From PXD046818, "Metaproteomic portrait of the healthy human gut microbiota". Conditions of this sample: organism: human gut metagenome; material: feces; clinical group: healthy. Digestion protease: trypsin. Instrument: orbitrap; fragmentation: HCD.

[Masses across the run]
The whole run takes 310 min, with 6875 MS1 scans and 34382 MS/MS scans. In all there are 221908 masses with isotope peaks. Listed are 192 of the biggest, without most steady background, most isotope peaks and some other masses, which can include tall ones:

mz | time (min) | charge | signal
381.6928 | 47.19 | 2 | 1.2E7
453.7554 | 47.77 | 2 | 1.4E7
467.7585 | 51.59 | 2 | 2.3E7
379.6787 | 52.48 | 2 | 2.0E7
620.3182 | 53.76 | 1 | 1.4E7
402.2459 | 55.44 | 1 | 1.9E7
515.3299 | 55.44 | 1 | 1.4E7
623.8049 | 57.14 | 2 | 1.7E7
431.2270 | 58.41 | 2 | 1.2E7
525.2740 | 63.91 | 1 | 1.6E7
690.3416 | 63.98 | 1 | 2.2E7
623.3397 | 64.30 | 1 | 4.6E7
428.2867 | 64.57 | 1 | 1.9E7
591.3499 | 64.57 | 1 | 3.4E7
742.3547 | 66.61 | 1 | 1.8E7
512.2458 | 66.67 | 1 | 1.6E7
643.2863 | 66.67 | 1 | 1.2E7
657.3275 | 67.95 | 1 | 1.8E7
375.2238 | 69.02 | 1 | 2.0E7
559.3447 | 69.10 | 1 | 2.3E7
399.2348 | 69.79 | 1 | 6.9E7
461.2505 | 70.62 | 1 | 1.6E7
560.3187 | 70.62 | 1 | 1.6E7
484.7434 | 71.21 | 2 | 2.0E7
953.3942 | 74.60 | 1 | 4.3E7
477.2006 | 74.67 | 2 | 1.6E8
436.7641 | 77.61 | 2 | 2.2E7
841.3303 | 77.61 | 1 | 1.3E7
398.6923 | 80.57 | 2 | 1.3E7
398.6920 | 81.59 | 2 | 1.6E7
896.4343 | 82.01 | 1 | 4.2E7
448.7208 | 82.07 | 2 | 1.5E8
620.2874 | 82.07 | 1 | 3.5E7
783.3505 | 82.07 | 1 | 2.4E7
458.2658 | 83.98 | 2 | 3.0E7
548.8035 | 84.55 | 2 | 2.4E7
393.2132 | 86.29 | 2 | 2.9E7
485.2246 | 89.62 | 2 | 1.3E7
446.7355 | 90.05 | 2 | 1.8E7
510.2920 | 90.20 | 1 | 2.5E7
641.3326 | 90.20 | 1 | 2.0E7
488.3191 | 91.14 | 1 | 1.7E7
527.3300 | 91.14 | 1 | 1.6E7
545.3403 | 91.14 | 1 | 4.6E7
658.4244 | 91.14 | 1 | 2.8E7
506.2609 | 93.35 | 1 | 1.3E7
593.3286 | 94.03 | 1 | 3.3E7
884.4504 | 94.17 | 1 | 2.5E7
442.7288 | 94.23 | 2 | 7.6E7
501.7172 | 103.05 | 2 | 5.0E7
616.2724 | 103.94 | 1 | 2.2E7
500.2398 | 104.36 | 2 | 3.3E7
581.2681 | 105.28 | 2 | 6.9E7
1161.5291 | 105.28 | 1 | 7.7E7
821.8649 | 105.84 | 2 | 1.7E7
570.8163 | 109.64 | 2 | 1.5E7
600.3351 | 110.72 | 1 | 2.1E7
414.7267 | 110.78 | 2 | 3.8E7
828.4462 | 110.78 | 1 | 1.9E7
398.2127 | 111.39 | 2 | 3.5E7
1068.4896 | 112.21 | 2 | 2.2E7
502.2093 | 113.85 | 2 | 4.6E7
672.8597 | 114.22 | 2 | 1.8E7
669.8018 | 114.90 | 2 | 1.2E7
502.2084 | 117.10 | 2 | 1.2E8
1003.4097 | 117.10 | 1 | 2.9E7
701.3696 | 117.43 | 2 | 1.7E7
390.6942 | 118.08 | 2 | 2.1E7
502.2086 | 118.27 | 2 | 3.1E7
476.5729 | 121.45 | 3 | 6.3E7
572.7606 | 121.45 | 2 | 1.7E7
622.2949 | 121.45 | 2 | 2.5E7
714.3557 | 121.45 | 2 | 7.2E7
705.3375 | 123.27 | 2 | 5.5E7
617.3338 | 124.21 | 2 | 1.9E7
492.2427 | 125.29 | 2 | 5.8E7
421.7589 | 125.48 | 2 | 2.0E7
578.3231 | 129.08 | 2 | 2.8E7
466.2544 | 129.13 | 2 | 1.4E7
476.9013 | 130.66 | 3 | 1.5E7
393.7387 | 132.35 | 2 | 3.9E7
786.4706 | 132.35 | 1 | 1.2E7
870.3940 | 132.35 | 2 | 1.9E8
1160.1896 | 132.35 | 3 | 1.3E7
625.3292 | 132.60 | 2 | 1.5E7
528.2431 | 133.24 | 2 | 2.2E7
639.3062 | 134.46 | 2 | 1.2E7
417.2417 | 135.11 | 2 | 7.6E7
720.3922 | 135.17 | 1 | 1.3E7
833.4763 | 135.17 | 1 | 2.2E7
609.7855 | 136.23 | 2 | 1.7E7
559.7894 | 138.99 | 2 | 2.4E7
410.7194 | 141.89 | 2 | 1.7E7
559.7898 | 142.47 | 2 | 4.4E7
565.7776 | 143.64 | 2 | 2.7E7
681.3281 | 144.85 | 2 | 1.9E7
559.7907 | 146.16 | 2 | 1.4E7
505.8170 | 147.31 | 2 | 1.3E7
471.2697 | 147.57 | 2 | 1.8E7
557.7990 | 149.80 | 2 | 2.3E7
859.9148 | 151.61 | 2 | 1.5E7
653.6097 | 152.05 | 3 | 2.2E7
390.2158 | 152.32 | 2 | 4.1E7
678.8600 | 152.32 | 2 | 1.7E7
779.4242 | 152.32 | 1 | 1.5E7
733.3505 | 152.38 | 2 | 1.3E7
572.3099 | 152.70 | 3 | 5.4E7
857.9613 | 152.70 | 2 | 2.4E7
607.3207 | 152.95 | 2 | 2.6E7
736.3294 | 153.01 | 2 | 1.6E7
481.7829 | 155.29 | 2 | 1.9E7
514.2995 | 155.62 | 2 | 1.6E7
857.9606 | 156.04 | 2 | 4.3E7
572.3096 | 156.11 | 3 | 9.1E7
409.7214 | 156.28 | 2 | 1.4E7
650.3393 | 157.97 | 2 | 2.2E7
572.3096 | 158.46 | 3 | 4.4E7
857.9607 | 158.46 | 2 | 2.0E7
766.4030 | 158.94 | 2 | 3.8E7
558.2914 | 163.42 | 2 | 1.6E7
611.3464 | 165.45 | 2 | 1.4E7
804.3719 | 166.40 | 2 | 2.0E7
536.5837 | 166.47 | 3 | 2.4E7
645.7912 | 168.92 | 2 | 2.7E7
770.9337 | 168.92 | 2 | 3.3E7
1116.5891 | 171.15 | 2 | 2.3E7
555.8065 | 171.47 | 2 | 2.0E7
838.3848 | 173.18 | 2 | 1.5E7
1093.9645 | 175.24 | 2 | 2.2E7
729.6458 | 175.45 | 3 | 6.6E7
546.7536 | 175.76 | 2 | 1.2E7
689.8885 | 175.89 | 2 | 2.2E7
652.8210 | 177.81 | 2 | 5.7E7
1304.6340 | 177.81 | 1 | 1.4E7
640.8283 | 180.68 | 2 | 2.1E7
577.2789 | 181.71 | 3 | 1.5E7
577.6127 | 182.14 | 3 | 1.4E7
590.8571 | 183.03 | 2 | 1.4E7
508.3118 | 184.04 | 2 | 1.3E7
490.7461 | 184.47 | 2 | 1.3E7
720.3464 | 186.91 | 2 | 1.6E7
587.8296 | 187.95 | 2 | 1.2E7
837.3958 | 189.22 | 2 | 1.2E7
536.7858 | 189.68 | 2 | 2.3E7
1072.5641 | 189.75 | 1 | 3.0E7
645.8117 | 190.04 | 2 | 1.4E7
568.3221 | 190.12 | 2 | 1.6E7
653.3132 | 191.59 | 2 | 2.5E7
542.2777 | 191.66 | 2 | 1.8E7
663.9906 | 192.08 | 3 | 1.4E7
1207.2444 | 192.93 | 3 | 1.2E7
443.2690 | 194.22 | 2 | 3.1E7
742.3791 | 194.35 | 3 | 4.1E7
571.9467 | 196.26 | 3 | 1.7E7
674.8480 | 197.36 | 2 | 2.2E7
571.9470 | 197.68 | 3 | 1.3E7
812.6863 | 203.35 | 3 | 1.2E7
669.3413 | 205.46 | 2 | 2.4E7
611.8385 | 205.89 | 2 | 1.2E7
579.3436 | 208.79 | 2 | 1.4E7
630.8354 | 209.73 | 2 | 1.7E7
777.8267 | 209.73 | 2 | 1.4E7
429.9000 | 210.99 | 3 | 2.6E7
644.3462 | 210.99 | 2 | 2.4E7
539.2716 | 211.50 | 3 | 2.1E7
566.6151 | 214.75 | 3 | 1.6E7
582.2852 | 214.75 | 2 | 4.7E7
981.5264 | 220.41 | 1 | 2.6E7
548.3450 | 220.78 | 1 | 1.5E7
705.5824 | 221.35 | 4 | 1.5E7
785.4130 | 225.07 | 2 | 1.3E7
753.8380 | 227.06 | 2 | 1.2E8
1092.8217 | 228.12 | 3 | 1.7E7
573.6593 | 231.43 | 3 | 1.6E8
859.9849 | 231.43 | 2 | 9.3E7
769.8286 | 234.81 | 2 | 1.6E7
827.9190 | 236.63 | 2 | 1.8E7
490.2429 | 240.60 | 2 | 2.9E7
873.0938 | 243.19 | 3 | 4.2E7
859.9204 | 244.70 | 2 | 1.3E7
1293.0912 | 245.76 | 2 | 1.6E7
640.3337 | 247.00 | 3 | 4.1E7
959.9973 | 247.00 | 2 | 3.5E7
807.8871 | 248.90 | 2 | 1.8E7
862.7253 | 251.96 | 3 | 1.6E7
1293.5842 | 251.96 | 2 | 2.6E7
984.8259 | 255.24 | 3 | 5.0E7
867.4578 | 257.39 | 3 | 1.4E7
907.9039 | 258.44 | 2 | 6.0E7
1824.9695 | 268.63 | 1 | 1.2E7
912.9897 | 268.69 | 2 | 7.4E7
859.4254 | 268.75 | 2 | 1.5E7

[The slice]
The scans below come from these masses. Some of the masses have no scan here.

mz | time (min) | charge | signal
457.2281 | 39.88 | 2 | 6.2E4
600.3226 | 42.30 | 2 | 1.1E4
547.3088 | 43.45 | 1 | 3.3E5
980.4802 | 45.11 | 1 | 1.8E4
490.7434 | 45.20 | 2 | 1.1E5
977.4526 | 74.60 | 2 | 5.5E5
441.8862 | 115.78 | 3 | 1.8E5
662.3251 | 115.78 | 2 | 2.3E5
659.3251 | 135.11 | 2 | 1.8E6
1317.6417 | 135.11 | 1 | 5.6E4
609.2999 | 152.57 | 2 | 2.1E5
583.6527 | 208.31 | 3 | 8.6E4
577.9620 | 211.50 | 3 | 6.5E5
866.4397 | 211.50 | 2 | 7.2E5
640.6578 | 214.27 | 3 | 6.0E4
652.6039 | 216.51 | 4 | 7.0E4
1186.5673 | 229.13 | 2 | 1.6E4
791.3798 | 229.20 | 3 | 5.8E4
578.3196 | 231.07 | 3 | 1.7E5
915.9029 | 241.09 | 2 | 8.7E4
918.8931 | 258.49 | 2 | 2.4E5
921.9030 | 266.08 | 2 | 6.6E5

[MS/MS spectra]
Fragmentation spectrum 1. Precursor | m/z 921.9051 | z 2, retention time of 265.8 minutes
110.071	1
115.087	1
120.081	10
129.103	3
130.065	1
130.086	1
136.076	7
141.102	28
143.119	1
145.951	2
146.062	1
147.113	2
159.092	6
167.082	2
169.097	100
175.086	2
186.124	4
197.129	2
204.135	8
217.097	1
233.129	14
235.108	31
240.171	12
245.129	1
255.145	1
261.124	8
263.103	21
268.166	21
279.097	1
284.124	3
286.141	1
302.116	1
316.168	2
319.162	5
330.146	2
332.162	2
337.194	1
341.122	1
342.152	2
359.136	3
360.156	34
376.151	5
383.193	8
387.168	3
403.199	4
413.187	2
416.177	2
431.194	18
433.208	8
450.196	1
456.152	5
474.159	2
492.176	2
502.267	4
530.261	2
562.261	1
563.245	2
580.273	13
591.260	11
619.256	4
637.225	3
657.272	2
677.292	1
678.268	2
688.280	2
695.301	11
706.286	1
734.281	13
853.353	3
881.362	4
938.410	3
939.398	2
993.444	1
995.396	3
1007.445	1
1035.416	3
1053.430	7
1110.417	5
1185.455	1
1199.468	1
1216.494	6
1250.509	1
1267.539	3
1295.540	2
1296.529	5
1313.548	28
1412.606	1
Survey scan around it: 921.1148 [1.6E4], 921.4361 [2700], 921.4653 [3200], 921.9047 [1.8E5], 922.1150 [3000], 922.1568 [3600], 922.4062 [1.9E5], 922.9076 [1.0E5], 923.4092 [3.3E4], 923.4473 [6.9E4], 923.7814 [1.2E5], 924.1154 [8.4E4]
Annotated peaks:
147.11: y(1) +K
204.14: y(2) +G
319.16: y(3) +D
433.21: y(4) +N
580.27: y(5) +F
695.30: y(6) +D
938.41: y(8) +GW
1053.43: y(9) +S[Formyl]
1216.49: y(10) +Y
1313.55: y(11) +P
657.27: y(11)++
1412.61: y(12) +V
263.10: b(2) +DF
360.16: b(3) +P
431.19: b(4) +A
530.26: b(5) +V
129.10: y(1)-H2O
130.09: y(1)-NH3
186.12: y(2)-H2O
416.18: y(4)-NH3
562.26: y(5)-H2O
563.25: y(5)-NH3
677.29: y(6)-H2O
678.27: y(6)-NH3
1035.42: y(9)-H2O
1199.47: y(10)-NH3
1295.54: y(11)-H2O
1296.53: y(11)-NH3
413.19: b(4)-H2O
235.11: a(2)
332.16: a(3)
403.20: a(4)
502.27: a(5)
141.10: internal PA-CO
169.10: internal PA
197.13: internal VP
233.13: internal PY-CO
245.13: internal FP
261.12: internal PY
268.17: internal PAV
279.10: internal YS[Formyl]
302.12: internal WD
316.17: internal FPA
359.14: internal S[Formyl]GW
376.15: internal PYS[Formyl]
474.16: internal S[Formyl]GWD
492.18: internal DFND
619.26: internal PYS[Formyl]GW
734.28: internal PYS[Formyl]GWD
120.08: immonium F
136.08: immonium Y
159.09: immonium W
First choice: DFPAVPYS[Formyl]GWDFNDGK
Match confidence: 90%

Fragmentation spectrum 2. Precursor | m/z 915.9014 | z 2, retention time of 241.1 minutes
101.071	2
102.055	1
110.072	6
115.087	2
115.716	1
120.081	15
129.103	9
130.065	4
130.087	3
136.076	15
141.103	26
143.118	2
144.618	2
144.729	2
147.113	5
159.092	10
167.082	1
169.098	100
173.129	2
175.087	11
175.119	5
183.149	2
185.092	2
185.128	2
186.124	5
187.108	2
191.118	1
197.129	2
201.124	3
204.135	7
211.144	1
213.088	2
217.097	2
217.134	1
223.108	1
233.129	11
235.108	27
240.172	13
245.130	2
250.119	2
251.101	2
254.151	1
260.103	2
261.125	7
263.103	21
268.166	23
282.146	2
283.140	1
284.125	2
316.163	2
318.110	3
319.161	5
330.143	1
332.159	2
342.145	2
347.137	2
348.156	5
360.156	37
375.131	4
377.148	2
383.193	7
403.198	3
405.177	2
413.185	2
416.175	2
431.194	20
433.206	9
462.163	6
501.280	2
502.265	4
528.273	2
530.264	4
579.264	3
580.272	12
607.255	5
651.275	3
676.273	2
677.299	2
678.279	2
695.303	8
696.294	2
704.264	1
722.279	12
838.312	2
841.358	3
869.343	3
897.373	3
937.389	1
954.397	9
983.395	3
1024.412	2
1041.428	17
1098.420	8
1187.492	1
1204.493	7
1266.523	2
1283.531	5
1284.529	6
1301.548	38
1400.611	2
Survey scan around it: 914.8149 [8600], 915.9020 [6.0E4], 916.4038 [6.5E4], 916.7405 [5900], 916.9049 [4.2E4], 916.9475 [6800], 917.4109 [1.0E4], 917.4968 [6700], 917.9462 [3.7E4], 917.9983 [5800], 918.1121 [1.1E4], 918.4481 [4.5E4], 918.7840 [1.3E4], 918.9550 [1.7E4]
Against scan 1, this peptide measures about 12.01 Da lighter. Recurring here: scan 1's b(4), b(5), y(1), y(2), y(3), y(4), y(5) and y(6). Moved by the same mass, divided by the ion's charge: scan 1's y(9) to 1041.43, y(10) to 1204.49, y(11) to 1301.55, y(11)++ to 651.28, y(12) to 1400.61.
Annotated peaks:
147.11: y(1) +K
204.14: y(2) +G
319.16: y(3) +D
433.21: y(4) +N
580.27: y(5) +F
695.30: y(6) +D
897.37: y(7) +W[Oxidation]
954.40: y(8) +G
1041.43: y(9) +S
1204.49: y(10) +Y
1301.55: y(11) +P
651.28: y(11)++
1400.61: y(12) +V
263.10: b(2) +DF
360.16: b(3) +P
431.19: b(4) +A
530.26: b(5) +V
129.10: y(1)-H2O
130.09: y(1)-NH3
186.12: y(2)-H2O
187.11: y(2)-NH3
416.18: y(4)-NH3
678.28: y(6)-NH3
1024.41: y(9)-NH3
1283.53: y(11)-H2O
1284.53: y(11)-NH3
342.15: b(3)-H2O
413.19: b(4)-H2O
235.11: a(2)
332.16: a(3)
403.20: a(4)
502.27: a(5)
141.10: internal PA-CO
169.10: internal PA
197.13: internal VP
217.13: internal FP-CO
223.11: internal YS-CO
233.13: internal PY-CO
245.13: internal FP
251.10: internal YS
260.10: internal GW[Oxidation]
261.13: internal PY
268.17: internal PAV
318.11: internal W[Oxidation]D
330.14: internal PYS-H2O
347.14: internal SGW[Oxidation]
348.16: internal PYS
375.13: internal GW[Oxidation]D
377.15: internal DFN
405.18: internal PYSG
462.16: internal SGW[Oxidation]D
607.26: internal PYSGW[Oxidation]
722.28: internal PYSGW[Oxidation]D
120.08: immonium F
136.08: immonium Y
159.09: immonium W
First choice: DFPAVPYSGW[Oxidation]DFNDGK
Match confidence: 90%

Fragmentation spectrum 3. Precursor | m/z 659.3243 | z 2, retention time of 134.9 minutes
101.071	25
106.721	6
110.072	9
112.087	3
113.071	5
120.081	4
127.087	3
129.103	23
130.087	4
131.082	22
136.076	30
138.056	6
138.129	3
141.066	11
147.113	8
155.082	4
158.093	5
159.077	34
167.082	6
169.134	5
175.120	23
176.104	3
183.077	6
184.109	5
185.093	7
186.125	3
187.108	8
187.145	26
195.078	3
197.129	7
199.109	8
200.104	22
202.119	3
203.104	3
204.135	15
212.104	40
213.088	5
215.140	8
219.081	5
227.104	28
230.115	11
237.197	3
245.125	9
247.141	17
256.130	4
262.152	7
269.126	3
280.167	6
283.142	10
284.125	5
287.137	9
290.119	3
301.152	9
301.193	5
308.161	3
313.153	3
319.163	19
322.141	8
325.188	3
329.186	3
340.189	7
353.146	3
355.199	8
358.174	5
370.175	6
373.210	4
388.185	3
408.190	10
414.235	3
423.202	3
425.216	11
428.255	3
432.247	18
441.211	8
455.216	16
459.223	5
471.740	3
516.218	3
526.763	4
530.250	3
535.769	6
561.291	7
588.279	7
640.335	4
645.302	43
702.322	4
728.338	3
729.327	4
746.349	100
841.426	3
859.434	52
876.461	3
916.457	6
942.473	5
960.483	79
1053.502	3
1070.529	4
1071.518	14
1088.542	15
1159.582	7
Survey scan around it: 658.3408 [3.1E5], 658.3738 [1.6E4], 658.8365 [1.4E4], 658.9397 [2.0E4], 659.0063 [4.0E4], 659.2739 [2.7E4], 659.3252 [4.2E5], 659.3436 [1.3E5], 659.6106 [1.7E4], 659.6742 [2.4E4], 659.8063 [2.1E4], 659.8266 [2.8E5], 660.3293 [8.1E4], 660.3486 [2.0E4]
Annotated peaks:
175.12: y(1) +R
262.15: y(2) +S
425.22: y(3) +Y
588.28: y(4) +Y
645.30: y(5) +G
746.35: y(6) +T
859.43: y(7) +I
960.48: y(8) +T
1088.54: y(9) +Q
1159.58: y(10) +A
159.08: b(2) +AS
230.12: b(3) +A
358.17: b(4) +Q
459.22: b(5) +T
158.09: y(1)-NH3
245.13: y(2)-NH3
408.19: y(3)-NH3
728.34: y(6)-H2O
729.33: y(6)-NH3
841.43: y(7)-H2O
942.47: y(8)-H2O
471.74: y(8)-H2O++
1070.53: y(9)-H2O
1071.52: y(9)-NH3
535.77: y(9)-H2O++
141.07: b(2)-H2O
212.10: b(3)-H2O
441.21: b(5)-H2O
131.08: a(2)
202.12: a(3)
187.15: internal TI-CO
197.13: internal TI-H2O
200.10: internal AQ
215.14: internal TI
269.13: internal SAQ-H2O
283.14: internal AQT-H2O
287.14: internal SAQ
301.15: internal AQT
322.14: internal TGY
373.21: internal TITG
388.19: internal SAQT
414.24: internal AQTI
101.07: immonium Q
112.09: immonium R-NH3
136.08: immonium Y
First choice: ASAQTITGYYSR
Match confidence: 99%

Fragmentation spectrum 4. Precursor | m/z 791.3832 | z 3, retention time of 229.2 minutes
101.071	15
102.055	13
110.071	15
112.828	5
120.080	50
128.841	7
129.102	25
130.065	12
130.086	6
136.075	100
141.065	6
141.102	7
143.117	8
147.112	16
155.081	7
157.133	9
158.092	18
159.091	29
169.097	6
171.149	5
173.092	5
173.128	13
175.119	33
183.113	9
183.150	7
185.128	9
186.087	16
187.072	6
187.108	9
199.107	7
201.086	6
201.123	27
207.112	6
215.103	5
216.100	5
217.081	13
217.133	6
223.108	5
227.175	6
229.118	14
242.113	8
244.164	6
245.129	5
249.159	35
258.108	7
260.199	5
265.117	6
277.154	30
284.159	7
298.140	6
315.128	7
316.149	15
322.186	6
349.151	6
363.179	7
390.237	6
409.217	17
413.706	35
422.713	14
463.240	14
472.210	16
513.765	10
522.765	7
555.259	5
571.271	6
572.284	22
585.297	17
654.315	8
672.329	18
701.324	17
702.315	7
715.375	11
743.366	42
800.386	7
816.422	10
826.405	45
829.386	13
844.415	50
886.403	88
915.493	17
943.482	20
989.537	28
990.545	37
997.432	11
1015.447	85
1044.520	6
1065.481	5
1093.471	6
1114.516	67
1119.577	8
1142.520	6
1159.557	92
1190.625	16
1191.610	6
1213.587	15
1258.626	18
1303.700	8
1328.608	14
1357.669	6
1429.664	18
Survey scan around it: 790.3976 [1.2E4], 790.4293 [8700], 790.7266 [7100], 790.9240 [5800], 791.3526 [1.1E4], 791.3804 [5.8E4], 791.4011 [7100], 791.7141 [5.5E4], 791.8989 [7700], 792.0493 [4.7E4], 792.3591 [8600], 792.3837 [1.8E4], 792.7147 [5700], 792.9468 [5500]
Annotated peaks:
175.12: y(1) +R
322.19: y(2) +F
409.22: y(3) +S
572.28: y(4) +Y
701.32: y(5) +E
829.39: y(6) +Q
886.40: y(7) +G
1015.45: y(8) +E
1114.52: y(9) +V
1213.59: y(10) +V
1328.61: y(11) +D
1429.66: y(12) +T
472.21: b(4)
585.30: b(5) +L
672.33: b(6) +S
743.37: b(7) +A
844.42: b(8) +T
422.71: b(8)++
943.48: b(9) +V
1044.52: b(10) +T
522.77: b(10)++
1159.56: b(11) +D
1258.63: b(12) +V
158.09: y(1)-NH3
555.26: y(4)-NH3
997.43: y(8)-H2O
654.32: b(6)-H2O
363.18: b(7)-H2O++
826.41: b(8)-H2O
413.71: b(8)-H2O++
463.24: b(9)-H2O++
513.77: b(10)-H2O++
1142.52: b(11)-NH3
571.27: b(11)-H2O++
715.38: a(7)
816.42: a(8)
915.49: a(9)
155.08: internal AT-H2O
173.09: internal AT
173.13: internal LS-CO
183.11: internal LS-H2O
186.09: internal GQ
187.07: internal EG
187.11: internal DV-CO
201.09: internal AE
201.12: internal LS
215.10: internal DV
217.08: internal TD
229.12: internal DL
258.11: internal QE
298.14: internal DLS-H2O
315.13: internal EGQ
316.15: internal DLS
101.07: immonium Q
102.06: immonium E
120.08: immonium F
136.08: immonium Y
First choice: RAEDLSATVTDVVEGQEYSFR
Match confidence: 99%

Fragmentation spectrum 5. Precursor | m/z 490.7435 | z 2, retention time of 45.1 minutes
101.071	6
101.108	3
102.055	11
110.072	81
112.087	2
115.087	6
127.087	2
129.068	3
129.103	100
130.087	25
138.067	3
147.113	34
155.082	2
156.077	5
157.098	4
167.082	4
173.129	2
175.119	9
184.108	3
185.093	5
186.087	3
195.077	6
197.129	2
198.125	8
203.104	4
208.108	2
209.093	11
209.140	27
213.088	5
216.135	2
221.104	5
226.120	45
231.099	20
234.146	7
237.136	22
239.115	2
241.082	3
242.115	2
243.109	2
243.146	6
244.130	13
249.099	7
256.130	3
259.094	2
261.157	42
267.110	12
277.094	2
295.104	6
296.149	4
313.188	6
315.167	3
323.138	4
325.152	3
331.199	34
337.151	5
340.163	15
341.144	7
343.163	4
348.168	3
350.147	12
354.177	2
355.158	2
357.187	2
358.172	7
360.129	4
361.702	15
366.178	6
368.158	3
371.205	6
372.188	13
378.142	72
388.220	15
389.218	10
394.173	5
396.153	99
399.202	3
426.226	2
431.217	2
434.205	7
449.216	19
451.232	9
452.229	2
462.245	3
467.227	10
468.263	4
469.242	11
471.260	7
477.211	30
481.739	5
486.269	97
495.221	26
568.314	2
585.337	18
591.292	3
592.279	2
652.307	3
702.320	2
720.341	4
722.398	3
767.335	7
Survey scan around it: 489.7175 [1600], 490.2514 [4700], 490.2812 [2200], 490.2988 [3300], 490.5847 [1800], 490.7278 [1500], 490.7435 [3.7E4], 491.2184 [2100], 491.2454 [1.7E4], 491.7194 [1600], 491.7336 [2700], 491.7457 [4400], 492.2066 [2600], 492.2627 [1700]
Annotated peaks:
147.11: y(1) +K
261.16: y(2) +N
389.22: y(3) +Q
486.27: y(4) +P
585.34: y(5) +V
722.40: y(6) +H
361.70: y(6)++
426.23: y(7)++ +E
259.09: b(2) +EE
396.15: b(3) +H
495.22: b(4) +V
592.28: b(5) +P
720.34: b(6) +Q
129.10: y(1)-H2O
130.09: y(1)-NH3
243.15: y(2)-H2O
244.13: y(2)-NH3
371.21: y(3)-H2O
372.19: y(3)-NH3
469.24: y(4)-NH3
568.31: y(5)-NH3
241.08: b(2)-H2O
378.14: b(3)-H2O
477.21: b(4)-H2O
702.32: b(6)-H2O
102.06: a(1)
231.10: a(2)
368.16: a(3)
467.23: a(4)
481.74: precursor-H2O++
197.13: internal VP
198.13: internal PQ-CO
209.14: internal HV-CO
226.12: internal PQ
237.14: internal HV
239.12: internal EH-CO
243.11: internal QN
249.10: internal EH-H2O
267.11: internal EH
340.16: internal PQN
348.17: internal EHV-H2O
366.18: internal EHV
462.25: internal HVPQ
101.07: immonium Q
101.11: immonium K
110.07: immonium H
First choice: EEHVPQNK
Match confidence: 99%

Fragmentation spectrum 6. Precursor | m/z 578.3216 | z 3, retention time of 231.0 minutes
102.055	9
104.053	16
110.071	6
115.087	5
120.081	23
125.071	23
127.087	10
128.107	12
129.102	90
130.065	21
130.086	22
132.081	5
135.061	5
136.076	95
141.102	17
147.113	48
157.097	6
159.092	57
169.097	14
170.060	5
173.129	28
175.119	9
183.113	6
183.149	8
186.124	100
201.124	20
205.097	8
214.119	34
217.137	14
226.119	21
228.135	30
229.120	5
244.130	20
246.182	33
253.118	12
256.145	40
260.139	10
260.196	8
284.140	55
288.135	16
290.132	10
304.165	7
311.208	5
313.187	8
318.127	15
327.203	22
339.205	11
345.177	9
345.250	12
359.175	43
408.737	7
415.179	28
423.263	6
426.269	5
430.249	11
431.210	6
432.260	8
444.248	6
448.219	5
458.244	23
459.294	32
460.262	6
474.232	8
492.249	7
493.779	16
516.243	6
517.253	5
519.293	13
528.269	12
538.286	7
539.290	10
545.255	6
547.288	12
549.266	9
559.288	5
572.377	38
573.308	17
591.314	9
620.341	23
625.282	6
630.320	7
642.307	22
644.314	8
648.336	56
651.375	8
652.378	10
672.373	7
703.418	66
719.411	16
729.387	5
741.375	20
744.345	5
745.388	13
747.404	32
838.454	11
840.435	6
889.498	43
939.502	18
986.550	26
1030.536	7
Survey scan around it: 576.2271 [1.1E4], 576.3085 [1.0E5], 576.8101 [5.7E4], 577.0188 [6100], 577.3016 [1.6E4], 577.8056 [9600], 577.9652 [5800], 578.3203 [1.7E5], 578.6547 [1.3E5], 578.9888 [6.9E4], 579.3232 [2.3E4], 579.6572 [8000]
Annotated peaks:
147.11: y(1) +K
246.18: y(2) +V
345.25: y(3) +V
173.13: y(3)++
459.29: y(4) +N
572.38: y(5) +I
703.42: y(6) +M
889.50: y(7) +W
986.55: y(8) +P
493.78: y(8)++
201.12: b(2) +VT
444.25: b(4) +DK
591.31: b(5) +F
648.34: b(6) +G
747.40: b(7) +V
1030.54: b(9) +PW
129.10: y(1)-H2O
130.09: y(1)-NH3
183.11: b(2)-H2O
573.31: b(5)-H2O
630.32: b(6)-H2O
729.39: b(7)-H2O
620.34: a(6)
719.41: a(7)
304.17: internal FGV
313.19: internal NVV
327.20: internal INV
345.18: internal TDK
359.18: internal MIN
415.18: internal PWM
426.27: internal INVV
431.21: internal WMI
432.26: internal KFGV
448.22: internal DKFG
458.24: internal MINV
492.25: internal TDKF
528.27: internal PWMI
545.26: internal WMIN
642.31: internal PWMIN
741.38: internal PWMINV
104.05: immonium M
120.08: immonium F
159.09: immonium W
First choice: VTDKFGVPWMINVVK
Match confidence: 99%

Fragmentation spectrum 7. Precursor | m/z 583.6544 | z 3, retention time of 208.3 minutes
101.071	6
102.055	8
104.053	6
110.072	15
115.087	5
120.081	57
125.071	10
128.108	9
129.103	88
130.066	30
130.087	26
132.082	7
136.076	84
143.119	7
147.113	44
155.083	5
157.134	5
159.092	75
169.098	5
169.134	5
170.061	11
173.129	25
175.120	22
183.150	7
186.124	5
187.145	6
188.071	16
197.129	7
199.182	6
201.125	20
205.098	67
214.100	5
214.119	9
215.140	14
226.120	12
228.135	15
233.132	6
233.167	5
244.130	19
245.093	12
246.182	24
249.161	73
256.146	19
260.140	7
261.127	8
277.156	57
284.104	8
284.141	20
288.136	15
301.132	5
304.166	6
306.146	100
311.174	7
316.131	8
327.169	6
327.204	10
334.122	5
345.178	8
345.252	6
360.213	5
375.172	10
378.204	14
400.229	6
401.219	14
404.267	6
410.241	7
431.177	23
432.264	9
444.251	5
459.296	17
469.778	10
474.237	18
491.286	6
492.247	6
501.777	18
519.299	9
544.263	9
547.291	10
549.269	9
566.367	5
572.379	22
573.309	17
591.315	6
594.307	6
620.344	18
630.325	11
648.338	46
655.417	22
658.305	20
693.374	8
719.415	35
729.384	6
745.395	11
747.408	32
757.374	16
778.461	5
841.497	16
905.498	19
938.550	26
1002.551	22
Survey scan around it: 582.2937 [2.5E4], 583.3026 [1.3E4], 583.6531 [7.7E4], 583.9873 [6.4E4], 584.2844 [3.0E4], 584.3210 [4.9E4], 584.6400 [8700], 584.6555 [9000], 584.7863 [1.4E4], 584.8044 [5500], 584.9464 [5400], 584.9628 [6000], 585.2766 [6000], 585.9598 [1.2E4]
Against scan 6, this peptide measures about 16.00 Da heavier. Shared peaks include scan 6's b(6), b(7), y(1), y(2), y(3), y(3)++, y(4) and y(5). Moved by the same mass, divided by the ion's charge: scan 6's y(6) to 719.42, y(7) to 905.50, y(8) to 1002.55, y(8)++ to 501.78.
Annotated peaks:
147.11: y(1) +K
246.18: y(2) +V
345.25: y(3) +V
173.13: y(3)++
459.30: y(4) +N
572.38: y(5) +I
719.42: y(6) +M[Oxidation]
360.21: y(6)++
905.50: y(7) +W
1002.55: y(8) +P
501.78: y(8)++
201.13: b(2) +VT
444.25: b(4) +DK
591.32: b(5) +F
648.34: b(6) +G
747.41: b(7) +V
129.10: y(1)-H2O
130.09: y(1)-NH3
655.42: y(6)-CH4SO
841.50: y(7)-CH4SO
938.55: y(8)-CH4SO
469.78: y(8)-CH4SO++
573.31: b(5)-H2O
630.33: b(6)-H2O
620.34: a(6)
304.17: internal FGV
327.17: internal TDK-H2O
327.20: internal INV
345.18: internal TDK
375.17: internal M[Oxidation]IN
401.22: internal FGVP
431.18: internal PWM[Oxidation]
432.26: internal KFGV
474.24: internal M[Oxidation]INV
492.25: internal TDKF
544.26: internal PWM[Oxidation]I
658.31: internal PWM[Oxidation]IN
757.37: internal PWM[Oxidation]INV
104.05: immonium M
120.08: immonium F
159.09: immonium W
First choice: VTDKFGVPWM[Oxidation]INVVK
Match confidence: 99%

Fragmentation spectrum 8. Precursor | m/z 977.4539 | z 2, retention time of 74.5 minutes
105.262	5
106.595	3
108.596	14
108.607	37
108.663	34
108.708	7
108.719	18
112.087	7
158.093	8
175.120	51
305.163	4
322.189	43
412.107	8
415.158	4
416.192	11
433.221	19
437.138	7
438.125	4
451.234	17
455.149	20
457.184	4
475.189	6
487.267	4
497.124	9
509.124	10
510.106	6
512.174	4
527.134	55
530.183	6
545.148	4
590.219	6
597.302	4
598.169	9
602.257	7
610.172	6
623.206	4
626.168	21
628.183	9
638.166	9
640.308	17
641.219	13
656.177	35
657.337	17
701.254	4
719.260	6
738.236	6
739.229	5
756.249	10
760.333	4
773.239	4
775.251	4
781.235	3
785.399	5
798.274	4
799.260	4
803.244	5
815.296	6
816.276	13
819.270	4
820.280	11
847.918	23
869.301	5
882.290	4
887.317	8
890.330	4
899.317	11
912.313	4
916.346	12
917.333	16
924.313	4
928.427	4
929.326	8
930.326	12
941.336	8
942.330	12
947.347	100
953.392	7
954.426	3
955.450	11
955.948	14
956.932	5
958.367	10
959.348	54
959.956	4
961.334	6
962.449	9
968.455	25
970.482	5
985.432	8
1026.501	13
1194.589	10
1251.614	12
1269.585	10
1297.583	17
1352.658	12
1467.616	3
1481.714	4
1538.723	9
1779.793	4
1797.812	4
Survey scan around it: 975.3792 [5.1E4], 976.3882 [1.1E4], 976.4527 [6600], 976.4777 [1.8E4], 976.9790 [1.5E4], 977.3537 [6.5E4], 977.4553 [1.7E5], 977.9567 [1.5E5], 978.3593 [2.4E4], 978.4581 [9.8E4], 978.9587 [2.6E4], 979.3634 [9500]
Annotated peaks:
175.12: y(1) +R
487.27: y(5)
657.34: y(7) +P[Oxidation]G
785.40: y(9) +GA
1026.50: y(12) +GPS
1194.59: y(14) +PA
1251.61: y(15) +G
1352.66: y(16) +T
1481.71: y(17) +E
1538.72: y(18) +G
847.92: y(19)++ +R
416.19: b(4)
602.26: b(6) +GE
760.33: b(8) +TG
928.43: b(10) +PA
985.43: b(11) +G
1297.58: b(15)
1779.79: b(21)
158.09: y(1)-NH3
640.31: y(7)-NH3
1269.59: a(15)
968.46: precursor-H2O++
112.09: immonium R-NH3
First choice: SGDRGETGPAGPSGAP[Oxidation]GPAGSR
Match confidence: 70%

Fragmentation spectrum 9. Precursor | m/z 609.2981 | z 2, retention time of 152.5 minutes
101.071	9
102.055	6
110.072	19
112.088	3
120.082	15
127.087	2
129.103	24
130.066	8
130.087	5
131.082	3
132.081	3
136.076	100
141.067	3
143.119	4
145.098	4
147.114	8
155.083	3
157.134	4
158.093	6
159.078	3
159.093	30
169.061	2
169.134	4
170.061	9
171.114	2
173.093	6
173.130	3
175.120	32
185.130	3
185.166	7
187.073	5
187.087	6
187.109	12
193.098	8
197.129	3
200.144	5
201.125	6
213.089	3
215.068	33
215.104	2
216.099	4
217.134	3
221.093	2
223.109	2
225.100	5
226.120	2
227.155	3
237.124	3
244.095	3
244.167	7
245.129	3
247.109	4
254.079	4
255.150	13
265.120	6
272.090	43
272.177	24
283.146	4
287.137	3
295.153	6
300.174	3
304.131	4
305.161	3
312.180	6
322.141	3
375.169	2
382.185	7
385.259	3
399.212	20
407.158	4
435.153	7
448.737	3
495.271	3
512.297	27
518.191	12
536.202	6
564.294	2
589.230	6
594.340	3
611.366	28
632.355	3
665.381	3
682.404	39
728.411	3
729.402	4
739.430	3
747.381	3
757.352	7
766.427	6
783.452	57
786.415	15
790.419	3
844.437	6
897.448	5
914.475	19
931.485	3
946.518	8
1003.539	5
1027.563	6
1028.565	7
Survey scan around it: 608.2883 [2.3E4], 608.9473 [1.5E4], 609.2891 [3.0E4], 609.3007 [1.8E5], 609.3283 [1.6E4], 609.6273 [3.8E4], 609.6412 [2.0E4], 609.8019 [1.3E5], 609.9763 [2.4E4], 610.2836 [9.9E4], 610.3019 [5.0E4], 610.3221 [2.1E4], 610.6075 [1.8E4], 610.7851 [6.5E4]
Annotated peaks:
175.12: y(1) +R
312.18: y(2) +H
399.21: y(3) +S
512.30: y(4) +I
611.37: y(5) +V
682.40: y(6) +A
783.45: y(7) +T
946.52: y(8) +Y
1003.54: y(9) +G
215.07: b(2) +[Formyl]-DA
272.09: b(3) +G
435.15: b(4) +Y
536.20: b(5) +T
158.09: y(1)-NH3
295.15: y(2)-NH3
382.19: y(3)-NH3
495.27: y(4)-NH3
594.34: y(5)-NH3
665.38: y(6)-NH3
766.43: y(7)-NH3
254.08: b(3)-H2O
518.19: b(5)-H2O
589.23: b(6)-H2O
187.07: a(2)
244.10: a(3)
407.16: a(4)
143.12: internal AV-CO
145.10: internal TA-CO
155.08: internal TA-H2O
171.11: internal AV
173.09: internal TA
173.13: internal IS-CO
193.10: internal GY-CO
201.13: internal IS
221.09: internal GY
225.10: internal SH
237.12: internal YT-CO
247.11: internal YT-H2O
265.12: internal YT
304.13: internal GYT-H2O
322.14: internal GYT
110.07: immonium H
112.09: immonium R-NH3
136.08: immonium Y
First choice: [Formyl]-DAGYTAVISHR
Match confidence: 90%

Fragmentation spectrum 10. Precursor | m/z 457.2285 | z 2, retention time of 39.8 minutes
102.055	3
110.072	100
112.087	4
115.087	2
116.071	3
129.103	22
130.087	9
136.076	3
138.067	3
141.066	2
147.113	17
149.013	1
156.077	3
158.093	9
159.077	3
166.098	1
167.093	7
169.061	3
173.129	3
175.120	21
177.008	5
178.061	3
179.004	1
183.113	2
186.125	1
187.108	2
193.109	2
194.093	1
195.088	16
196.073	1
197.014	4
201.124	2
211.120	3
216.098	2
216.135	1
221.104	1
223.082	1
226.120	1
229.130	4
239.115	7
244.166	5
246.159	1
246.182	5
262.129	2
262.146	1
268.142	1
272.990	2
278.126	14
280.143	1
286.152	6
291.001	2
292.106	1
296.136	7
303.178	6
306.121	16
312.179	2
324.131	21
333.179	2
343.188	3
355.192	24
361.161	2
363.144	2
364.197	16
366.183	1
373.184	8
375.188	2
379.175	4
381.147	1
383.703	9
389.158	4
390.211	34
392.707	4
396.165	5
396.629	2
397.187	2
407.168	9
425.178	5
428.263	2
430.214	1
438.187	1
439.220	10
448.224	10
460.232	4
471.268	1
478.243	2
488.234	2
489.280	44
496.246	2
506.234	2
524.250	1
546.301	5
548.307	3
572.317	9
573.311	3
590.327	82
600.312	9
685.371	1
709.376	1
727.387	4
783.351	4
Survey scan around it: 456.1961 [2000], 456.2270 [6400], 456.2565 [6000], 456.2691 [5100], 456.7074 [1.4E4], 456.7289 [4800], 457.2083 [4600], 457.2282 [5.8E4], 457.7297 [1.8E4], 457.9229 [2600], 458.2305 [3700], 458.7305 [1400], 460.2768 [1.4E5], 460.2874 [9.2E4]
Annotated peaks:
175.12: y(1) +R
246.16: y(2) +A
303.18: y(3) +G
390.21: y(4) +S
489.28: y(5) +V
590.33: y(6) +T
727.39: y(7) +H
364.20: y(7)++
392.71: y(8)++ +G
324.13: b(3) +EGH
425.18: b(4) +T
524.25: b(5) +V
158.09: y(1)-NH3
229.13: y(2)-NH3
286.15: y(3)-NH3
373.18: y(4)-NH3
471.27: y(5)-H2O
572.32: y(6)-H2O
709.38: y(7)-H2O
355.19: y(7)-H2O++
383.70: y(8)-H2O++
169.06: b(2)-H2O
306.12: b(3)-H2O
407.17: b(4)-H2O
506.23: b(5)-H2O
102.06: a(1)
159.08: a(2)
296.14: a(3)
397.19: a(4)
448.22: precursor-H2O++
167.09: internal GH-CO
173.13: internal TV-CO
183.11: internal TV-H2O
187.11: internal VS
195.09: internal GH
201.12: internal TV
211.12: internal HT-CO
216.10: internal SGA
221.10: internal HT-H2O
239.12: internal HT
110.07: immonium H
112.09: immonium R-NH3
First choice: EGHTVSGAR
Match confidence: 99%

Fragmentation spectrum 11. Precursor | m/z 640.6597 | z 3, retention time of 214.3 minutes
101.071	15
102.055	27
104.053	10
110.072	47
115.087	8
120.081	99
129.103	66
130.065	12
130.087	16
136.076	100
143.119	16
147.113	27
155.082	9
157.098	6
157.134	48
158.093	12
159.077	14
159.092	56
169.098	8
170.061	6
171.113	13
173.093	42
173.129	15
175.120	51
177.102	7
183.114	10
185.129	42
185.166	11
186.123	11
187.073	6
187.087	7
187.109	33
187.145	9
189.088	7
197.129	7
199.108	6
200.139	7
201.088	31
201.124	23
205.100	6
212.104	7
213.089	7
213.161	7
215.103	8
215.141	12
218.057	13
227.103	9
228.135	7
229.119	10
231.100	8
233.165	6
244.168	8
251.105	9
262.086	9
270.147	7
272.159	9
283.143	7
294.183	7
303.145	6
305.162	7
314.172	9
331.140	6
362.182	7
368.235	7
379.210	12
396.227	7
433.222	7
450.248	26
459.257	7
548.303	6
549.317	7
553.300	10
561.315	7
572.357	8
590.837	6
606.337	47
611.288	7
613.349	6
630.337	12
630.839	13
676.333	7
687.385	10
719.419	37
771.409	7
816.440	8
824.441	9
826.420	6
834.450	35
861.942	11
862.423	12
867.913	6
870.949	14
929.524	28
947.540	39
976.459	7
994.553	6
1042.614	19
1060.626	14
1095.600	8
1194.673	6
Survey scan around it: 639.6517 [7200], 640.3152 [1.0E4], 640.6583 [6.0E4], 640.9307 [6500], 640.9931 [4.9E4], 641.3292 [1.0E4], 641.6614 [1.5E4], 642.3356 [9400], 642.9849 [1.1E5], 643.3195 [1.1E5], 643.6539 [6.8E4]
Annotated peaks: no ion series assigned
First choice: unknown

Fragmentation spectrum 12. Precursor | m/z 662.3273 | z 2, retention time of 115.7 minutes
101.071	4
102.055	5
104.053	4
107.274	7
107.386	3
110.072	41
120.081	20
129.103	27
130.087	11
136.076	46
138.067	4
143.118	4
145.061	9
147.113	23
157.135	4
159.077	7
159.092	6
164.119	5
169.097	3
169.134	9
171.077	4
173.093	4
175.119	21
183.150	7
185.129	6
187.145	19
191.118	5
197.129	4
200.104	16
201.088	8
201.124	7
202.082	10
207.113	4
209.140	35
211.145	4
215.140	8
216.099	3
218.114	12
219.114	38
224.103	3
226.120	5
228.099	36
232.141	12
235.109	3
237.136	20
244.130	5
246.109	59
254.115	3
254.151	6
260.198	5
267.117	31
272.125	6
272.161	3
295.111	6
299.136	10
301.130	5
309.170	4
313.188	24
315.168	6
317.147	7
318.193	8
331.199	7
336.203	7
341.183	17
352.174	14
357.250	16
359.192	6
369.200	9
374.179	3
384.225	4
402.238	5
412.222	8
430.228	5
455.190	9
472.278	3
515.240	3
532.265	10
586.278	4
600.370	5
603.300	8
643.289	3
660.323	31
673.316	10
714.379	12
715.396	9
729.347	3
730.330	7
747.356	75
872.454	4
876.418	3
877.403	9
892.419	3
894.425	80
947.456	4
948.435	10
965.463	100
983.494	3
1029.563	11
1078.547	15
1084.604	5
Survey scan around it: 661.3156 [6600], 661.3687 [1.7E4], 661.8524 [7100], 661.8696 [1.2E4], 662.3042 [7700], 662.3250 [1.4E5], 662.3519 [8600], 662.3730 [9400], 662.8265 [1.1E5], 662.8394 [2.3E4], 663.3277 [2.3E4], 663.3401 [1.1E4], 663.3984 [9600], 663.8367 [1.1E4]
Annotated peaks:
175.12: y(1) +R
232.14: y(2) +G
369.20: y(3) +H
532.27: y(4) +Y
603.30: y(5) +A
660.32: y(6) +G
747.36: y(7) +S
374.18: y(7)++
894.43: y(8) +F
965.46: y(9) +A
1078.55: y(10) +I
145.06: b(2) +SG
246.11: b(3) +T
359.19: b(4) +I
430.23: b(5) +A
352.17: y(3)-NH3
515.24: y(4)-NH3
586.28: y(5)-NH3
729.35: y(7)-H2O
730.33: y(7)-NH3
876.42: y(8)-H2O
877.40: y(8)-NH3
947.46: y(9)-H2O
948.44: y(9)-NH3
228.10: b(3)-H2O
341.18: b(4)-H2O
412.22: b(5)-H2O
218.11: a(3)
331.20: a(4)
402.24: a(5)
157.14: internal IA-CO
159.08: internal GT
185.13: internal IA
187.15: internal TI-CO
191.12: internal AF-CO
197.13: internal TI-H2O
207.11: internal FS-CO
215.14: internal TI
216.10: internal SGA
219.11: internal AF
235.11: internal FS
254.15: internal GTI-H2O
272.16: internal GTI
301.13: internal YH
110.07: immonium H
120.08: immonium F
136.08: immonium Y
First choice: SGTIAFSGAYHGR
Match confidence: 99%

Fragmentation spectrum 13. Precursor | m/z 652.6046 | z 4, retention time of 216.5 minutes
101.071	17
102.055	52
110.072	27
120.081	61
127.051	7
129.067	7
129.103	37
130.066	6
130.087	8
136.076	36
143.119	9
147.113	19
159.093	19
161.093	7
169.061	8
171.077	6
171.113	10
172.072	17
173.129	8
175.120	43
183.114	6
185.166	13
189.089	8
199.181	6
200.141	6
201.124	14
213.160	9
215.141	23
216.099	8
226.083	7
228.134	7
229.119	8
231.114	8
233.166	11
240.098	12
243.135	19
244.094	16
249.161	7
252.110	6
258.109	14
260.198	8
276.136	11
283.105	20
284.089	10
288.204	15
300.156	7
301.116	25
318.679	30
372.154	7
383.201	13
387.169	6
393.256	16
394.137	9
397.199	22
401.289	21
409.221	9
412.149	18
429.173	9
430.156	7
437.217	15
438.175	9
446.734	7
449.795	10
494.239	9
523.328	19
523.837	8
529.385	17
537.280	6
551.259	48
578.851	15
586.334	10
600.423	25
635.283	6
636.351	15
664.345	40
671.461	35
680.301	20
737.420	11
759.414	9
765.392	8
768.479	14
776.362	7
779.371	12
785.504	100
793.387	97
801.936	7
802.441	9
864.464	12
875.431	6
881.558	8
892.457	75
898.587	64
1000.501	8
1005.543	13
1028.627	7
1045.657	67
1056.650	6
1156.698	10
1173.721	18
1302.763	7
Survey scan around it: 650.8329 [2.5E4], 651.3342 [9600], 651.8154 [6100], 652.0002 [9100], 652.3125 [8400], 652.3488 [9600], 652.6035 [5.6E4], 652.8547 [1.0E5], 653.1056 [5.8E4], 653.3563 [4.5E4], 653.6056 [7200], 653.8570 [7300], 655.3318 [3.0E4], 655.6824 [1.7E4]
Annotated peaks:
175.12: y(1) +R
288.20: y(2) +I
401.29: y(3) +I
529.39: y(4) +K
600.42: y(5) +A
671.46: y(6) +A
785.50: y(7) +N
393.26: y(7)++
898.59: y(8) +I
449.80: y(8)++
1045.66: y(9) +F
523.33: y(9)++
1173.72: y(10) +Q
1302.76: y(11) +E
737.42: y(13)++ +GN
801.94: y(14)++ +E
171.11: b(2) +LG
300.16: b(3) +E
437.22: b(4) +H
551.26: b(5) +N
276.14: b(5)++
664.35: b(6) +I
793.39: b(7) +E
397.20: b(7)++
892.46: b(8) +V
446.73: b(8)++
1005.54: b(9) +L
768.48: y(7)-NH3
881.56: y(8)-NH3
1028.63: y(9)-NH3
1156.70: y(10)-NH3
578.85: y(10)-NH3++
776.36: b(7)-NH3
875.43: b(8)-NH3
143.12: a(2)
409.22: a(4)
636.35: a(6)
765.39: a(7)
864.46: a(8)
172.07: internal GN
185.17: internal VL-CO
200.14: internal AK
201.12: internal EV-CO
213.16: internal VL
215.14: internal IE-CO
216.10: internal NE-CO
226.08: internal NE-H2O
228.13: internal NI
229.12: internal EV
240.10: internal EQ-H2O
243.14: internal IE
244.09: internal NE
252.11: internal HN
258.11: internal EQ
283.11: internal EGN-H2O
301.12: internal EGN
372.15: internal NEQ
429.17: internal GNEQ
430.16: internal EGNE
438.18: internal GEHN
494.24: internal EHNI
101.07: immonium Q
102.06: immonium E
110.07: immonium H
120.08: immonium F
802.44: y(14)++ isotope
First choice: LGEHNIEVLEGNEQFINAAKIIR
Match confidence: 99%

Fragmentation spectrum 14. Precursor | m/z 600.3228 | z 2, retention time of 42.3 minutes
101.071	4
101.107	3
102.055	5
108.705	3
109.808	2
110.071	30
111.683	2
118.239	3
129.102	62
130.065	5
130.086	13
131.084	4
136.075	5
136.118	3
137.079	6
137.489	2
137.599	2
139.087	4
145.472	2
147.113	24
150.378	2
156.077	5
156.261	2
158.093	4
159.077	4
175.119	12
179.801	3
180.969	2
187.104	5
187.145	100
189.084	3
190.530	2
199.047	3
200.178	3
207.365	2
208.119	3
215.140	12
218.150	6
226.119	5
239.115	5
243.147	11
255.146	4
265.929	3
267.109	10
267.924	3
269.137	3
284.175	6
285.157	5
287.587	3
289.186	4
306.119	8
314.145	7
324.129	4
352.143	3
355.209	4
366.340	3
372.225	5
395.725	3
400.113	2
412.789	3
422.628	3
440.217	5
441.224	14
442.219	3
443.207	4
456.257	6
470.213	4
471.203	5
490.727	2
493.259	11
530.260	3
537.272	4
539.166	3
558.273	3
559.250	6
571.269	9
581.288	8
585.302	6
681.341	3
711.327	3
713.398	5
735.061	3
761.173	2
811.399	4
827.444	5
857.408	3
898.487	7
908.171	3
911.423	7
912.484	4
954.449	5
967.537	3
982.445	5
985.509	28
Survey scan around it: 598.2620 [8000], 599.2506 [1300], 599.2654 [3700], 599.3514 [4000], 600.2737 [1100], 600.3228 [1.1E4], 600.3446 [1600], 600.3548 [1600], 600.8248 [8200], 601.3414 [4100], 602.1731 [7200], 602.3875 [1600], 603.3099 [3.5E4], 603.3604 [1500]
Annotated peaks:
147.11: y(1) +K
284.18: y(2) +H
355.21: y(3) +A
456.26: y(4) +T
585.30: y(5) +E
713.40: y(6) +K
827.44: y(7) +N
898.49: y(8) +A
985.51: y(9) +S
493.26: y(9)++
215.14: b(2) +TI
129.10: y(1)-H2O
130.09: y(1)-NH3
441.22: y(8)-NH3++
187.15: a(2)
131.08: internal SA-CO
159.08: internal SA
243.15: internal NK
101.11: immonium K
102.06: immonium E
110.07: immonium H
First choice: TISANKETAHK
Match confidence: 99%

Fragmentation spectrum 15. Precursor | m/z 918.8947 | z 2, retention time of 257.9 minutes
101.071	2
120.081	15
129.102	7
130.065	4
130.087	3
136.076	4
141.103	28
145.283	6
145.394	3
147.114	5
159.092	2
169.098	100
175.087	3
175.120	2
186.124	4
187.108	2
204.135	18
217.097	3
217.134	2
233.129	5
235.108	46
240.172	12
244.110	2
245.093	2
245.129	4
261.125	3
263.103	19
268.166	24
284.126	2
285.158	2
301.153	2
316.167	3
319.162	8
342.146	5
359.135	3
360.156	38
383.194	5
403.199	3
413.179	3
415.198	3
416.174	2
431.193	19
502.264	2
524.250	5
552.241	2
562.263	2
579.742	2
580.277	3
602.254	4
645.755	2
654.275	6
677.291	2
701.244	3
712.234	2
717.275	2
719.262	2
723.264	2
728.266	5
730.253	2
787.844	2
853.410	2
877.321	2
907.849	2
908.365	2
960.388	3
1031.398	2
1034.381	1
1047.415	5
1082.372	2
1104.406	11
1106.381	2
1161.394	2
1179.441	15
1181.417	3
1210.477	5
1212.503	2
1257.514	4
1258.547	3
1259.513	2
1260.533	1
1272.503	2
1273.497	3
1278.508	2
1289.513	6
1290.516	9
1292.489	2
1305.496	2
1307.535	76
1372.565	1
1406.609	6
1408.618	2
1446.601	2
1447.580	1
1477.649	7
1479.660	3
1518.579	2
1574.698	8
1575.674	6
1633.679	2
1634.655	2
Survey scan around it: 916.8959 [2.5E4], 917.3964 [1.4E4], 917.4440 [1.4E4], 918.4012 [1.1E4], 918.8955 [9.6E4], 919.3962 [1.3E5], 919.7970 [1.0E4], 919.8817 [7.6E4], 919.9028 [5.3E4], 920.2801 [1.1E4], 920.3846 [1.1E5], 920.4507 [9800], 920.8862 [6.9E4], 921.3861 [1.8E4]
Against scan 2, this peptide measures about 5.99 Da heavier. The peaks in common include that scan's b(2), b(3), b(4), y(1), y(2), y(3) and y(5). Moved by the same mass, divided by the ion's charge: scan 2's y(8) to 960.39, y(9) to 1047.42, y(10) to 1210.48, y(11) to 1307.54, y(11)++ to 654.28.
Annotated peaks:
147.11: y(1) +K
204.14: y(2) +G
319.16: y(3) +D
580.28: y(5) +FN
717.28: y(6) +D[Cation:Na]
960.39: y(8) +GW
1047.42: y(9) +S
1210.48: y(10) +Y
1307.54: y(11) +P
654.28: y(11)++
1406.61: y(12) +V
1477.65: y(13) +A
1574.70: y(14) +P
787.84: y(14)++
263.10: b(2) +DF
360.16: b(3) +P
431.19: b(4) +A
1257.51: b(11)
1633.68: b(14) +FND
129.10: y(1)-H2O
130.09: y(1)-NH3
186.12: y(2)-H2O
187.11: y(2)-NH3
301.15: y(3)-H2O
415.20: y(4)-H2O
416.17: y(4)-NH3
562.26: y(5)-H2O
1289.51: y(11)-H2O
1290.52: y(11)-NH3
645.76: y(11)-NH3++
245.09: b(2)-H2O
342.15: b(3)-H2O
413.18: b(4)-H2O
235.11: a(2)
403.20: a(4)
141.10: internal PA-CO
169.10: internal PA
217.13: internal FP-CO
233.13: internal PY-CO
244.11: internal GW
245.13: internal FP
261.13: internal PY
268.17: internal PAV
316.17: internal FPA
728.27: internal PYSGWD[Cation:Na]
120.08: immonium F
136.08: immonium Y
159.09: immonium W
First choice: DFPAVPYSGWDFNDGK, carrying a sodium ion in place of a proton (+21.982 Da) at an undetermined site
Match confidence: 90%

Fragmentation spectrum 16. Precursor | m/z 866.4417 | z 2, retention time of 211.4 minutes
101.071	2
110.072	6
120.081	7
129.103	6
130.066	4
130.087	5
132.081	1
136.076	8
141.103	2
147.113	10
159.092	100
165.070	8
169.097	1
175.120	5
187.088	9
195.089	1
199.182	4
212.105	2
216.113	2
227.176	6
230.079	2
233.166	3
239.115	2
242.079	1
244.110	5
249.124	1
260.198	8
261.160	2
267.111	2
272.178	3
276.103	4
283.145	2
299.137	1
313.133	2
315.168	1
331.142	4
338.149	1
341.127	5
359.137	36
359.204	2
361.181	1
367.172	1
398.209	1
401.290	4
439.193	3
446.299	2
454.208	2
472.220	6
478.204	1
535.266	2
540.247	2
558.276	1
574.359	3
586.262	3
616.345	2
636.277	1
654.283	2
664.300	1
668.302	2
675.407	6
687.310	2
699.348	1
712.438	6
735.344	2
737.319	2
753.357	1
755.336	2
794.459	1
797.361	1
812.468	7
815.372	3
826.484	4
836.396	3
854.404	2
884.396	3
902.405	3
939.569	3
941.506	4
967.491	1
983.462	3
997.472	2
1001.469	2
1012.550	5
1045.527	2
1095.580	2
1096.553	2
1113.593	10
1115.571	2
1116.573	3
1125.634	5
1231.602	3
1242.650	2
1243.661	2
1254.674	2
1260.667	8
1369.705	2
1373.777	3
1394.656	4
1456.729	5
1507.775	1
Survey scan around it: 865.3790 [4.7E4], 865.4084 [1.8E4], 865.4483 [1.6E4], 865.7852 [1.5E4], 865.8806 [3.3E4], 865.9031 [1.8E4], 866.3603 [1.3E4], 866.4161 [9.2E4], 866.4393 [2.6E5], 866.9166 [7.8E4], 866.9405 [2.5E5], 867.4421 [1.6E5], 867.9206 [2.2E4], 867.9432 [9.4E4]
Annotated peaks:
147.11: y(1) +K
260.20: y(2) +L
446.30: y(4) +SV
574.36: y(5) +Q
675.41: y(6) +T
812.47: y(7) +H
941.51: y(8) +E
1012.55: y(9) +A
1113.59: y(10) +T
1260.67: y(11) +F
359.14: b(3) +DGW
472.22: b(4) +L
687.31: b(12)++
129.10: y(1)-H2O
130.09: y(1)-NH3
794.46: y(7)-H2O
1095.58: y(10)-H2O
1242.65: y(11)-H2O
341.13: b(3)-H2O
454.21: b(4)-H2O
902.41: b(8)-H2O
331.14: a(3)
216.11: internal GW-CO
233.17: internal LF-CO
239.12: internal HT
244.11: internal GW
249.12: internal FT
261.16: internal LF
267.11: internal EH
315.17: internal QSV
338.15: internal AEH
367.17: internal HTQ
439.19: internal TAEH
101.07: immonium Q
110.07: immonium H
120.08: immonium F
159.09: immonium W
1243.66: y(11)-H2O isotope
First choice: DGWLFTAEHTQSVLK
Match confidence: 99%

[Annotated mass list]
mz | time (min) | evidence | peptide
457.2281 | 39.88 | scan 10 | EGHTVSGAR
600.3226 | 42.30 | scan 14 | TISANKETAHK
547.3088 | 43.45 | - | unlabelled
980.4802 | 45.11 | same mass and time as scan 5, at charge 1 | EEHVPQNK
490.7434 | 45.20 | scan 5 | EEHVPQNK
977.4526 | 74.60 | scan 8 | SGDRGETGPAGPSGAP[Oxidation]GPAGSR (uncertain)
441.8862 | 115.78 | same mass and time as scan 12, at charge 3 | SGTIAFSGAYHGR
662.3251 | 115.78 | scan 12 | SGTIAFSGAYHGR
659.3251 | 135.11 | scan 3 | ASAQTITGYYSR
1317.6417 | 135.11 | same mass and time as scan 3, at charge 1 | ASAQTITGYYSR
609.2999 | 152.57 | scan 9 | [Formyl]-DAGYTAVISHR
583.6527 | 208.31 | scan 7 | VTDKFGVPWM[Oxidation]INVVK
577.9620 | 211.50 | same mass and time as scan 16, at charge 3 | DGWLFTAEHTQSVLK
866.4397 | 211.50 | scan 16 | DGWLFTAEHTQSVLK
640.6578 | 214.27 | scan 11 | unlabelled
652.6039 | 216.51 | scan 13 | LGEHNIEVLEGNEQFINAAKIIR
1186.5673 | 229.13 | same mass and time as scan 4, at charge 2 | RAEDLSATVTDVVEGQEYSFR
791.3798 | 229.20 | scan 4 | RAEDLSATVTDVVEGQEYSFR
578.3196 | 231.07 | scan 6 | VTDKFGVPWMINVVK
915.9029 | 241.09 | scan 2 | DFPAVPYSGW[Oxidation]DFNDGK
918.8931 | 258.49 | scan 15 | DFPAVPYSGWDFNDGK with a sodium ion in place of a proton (+21.982 Da) (unlocalised)
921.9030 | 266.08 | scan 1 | DFPAVPYS[Formyl]GWDFNDGK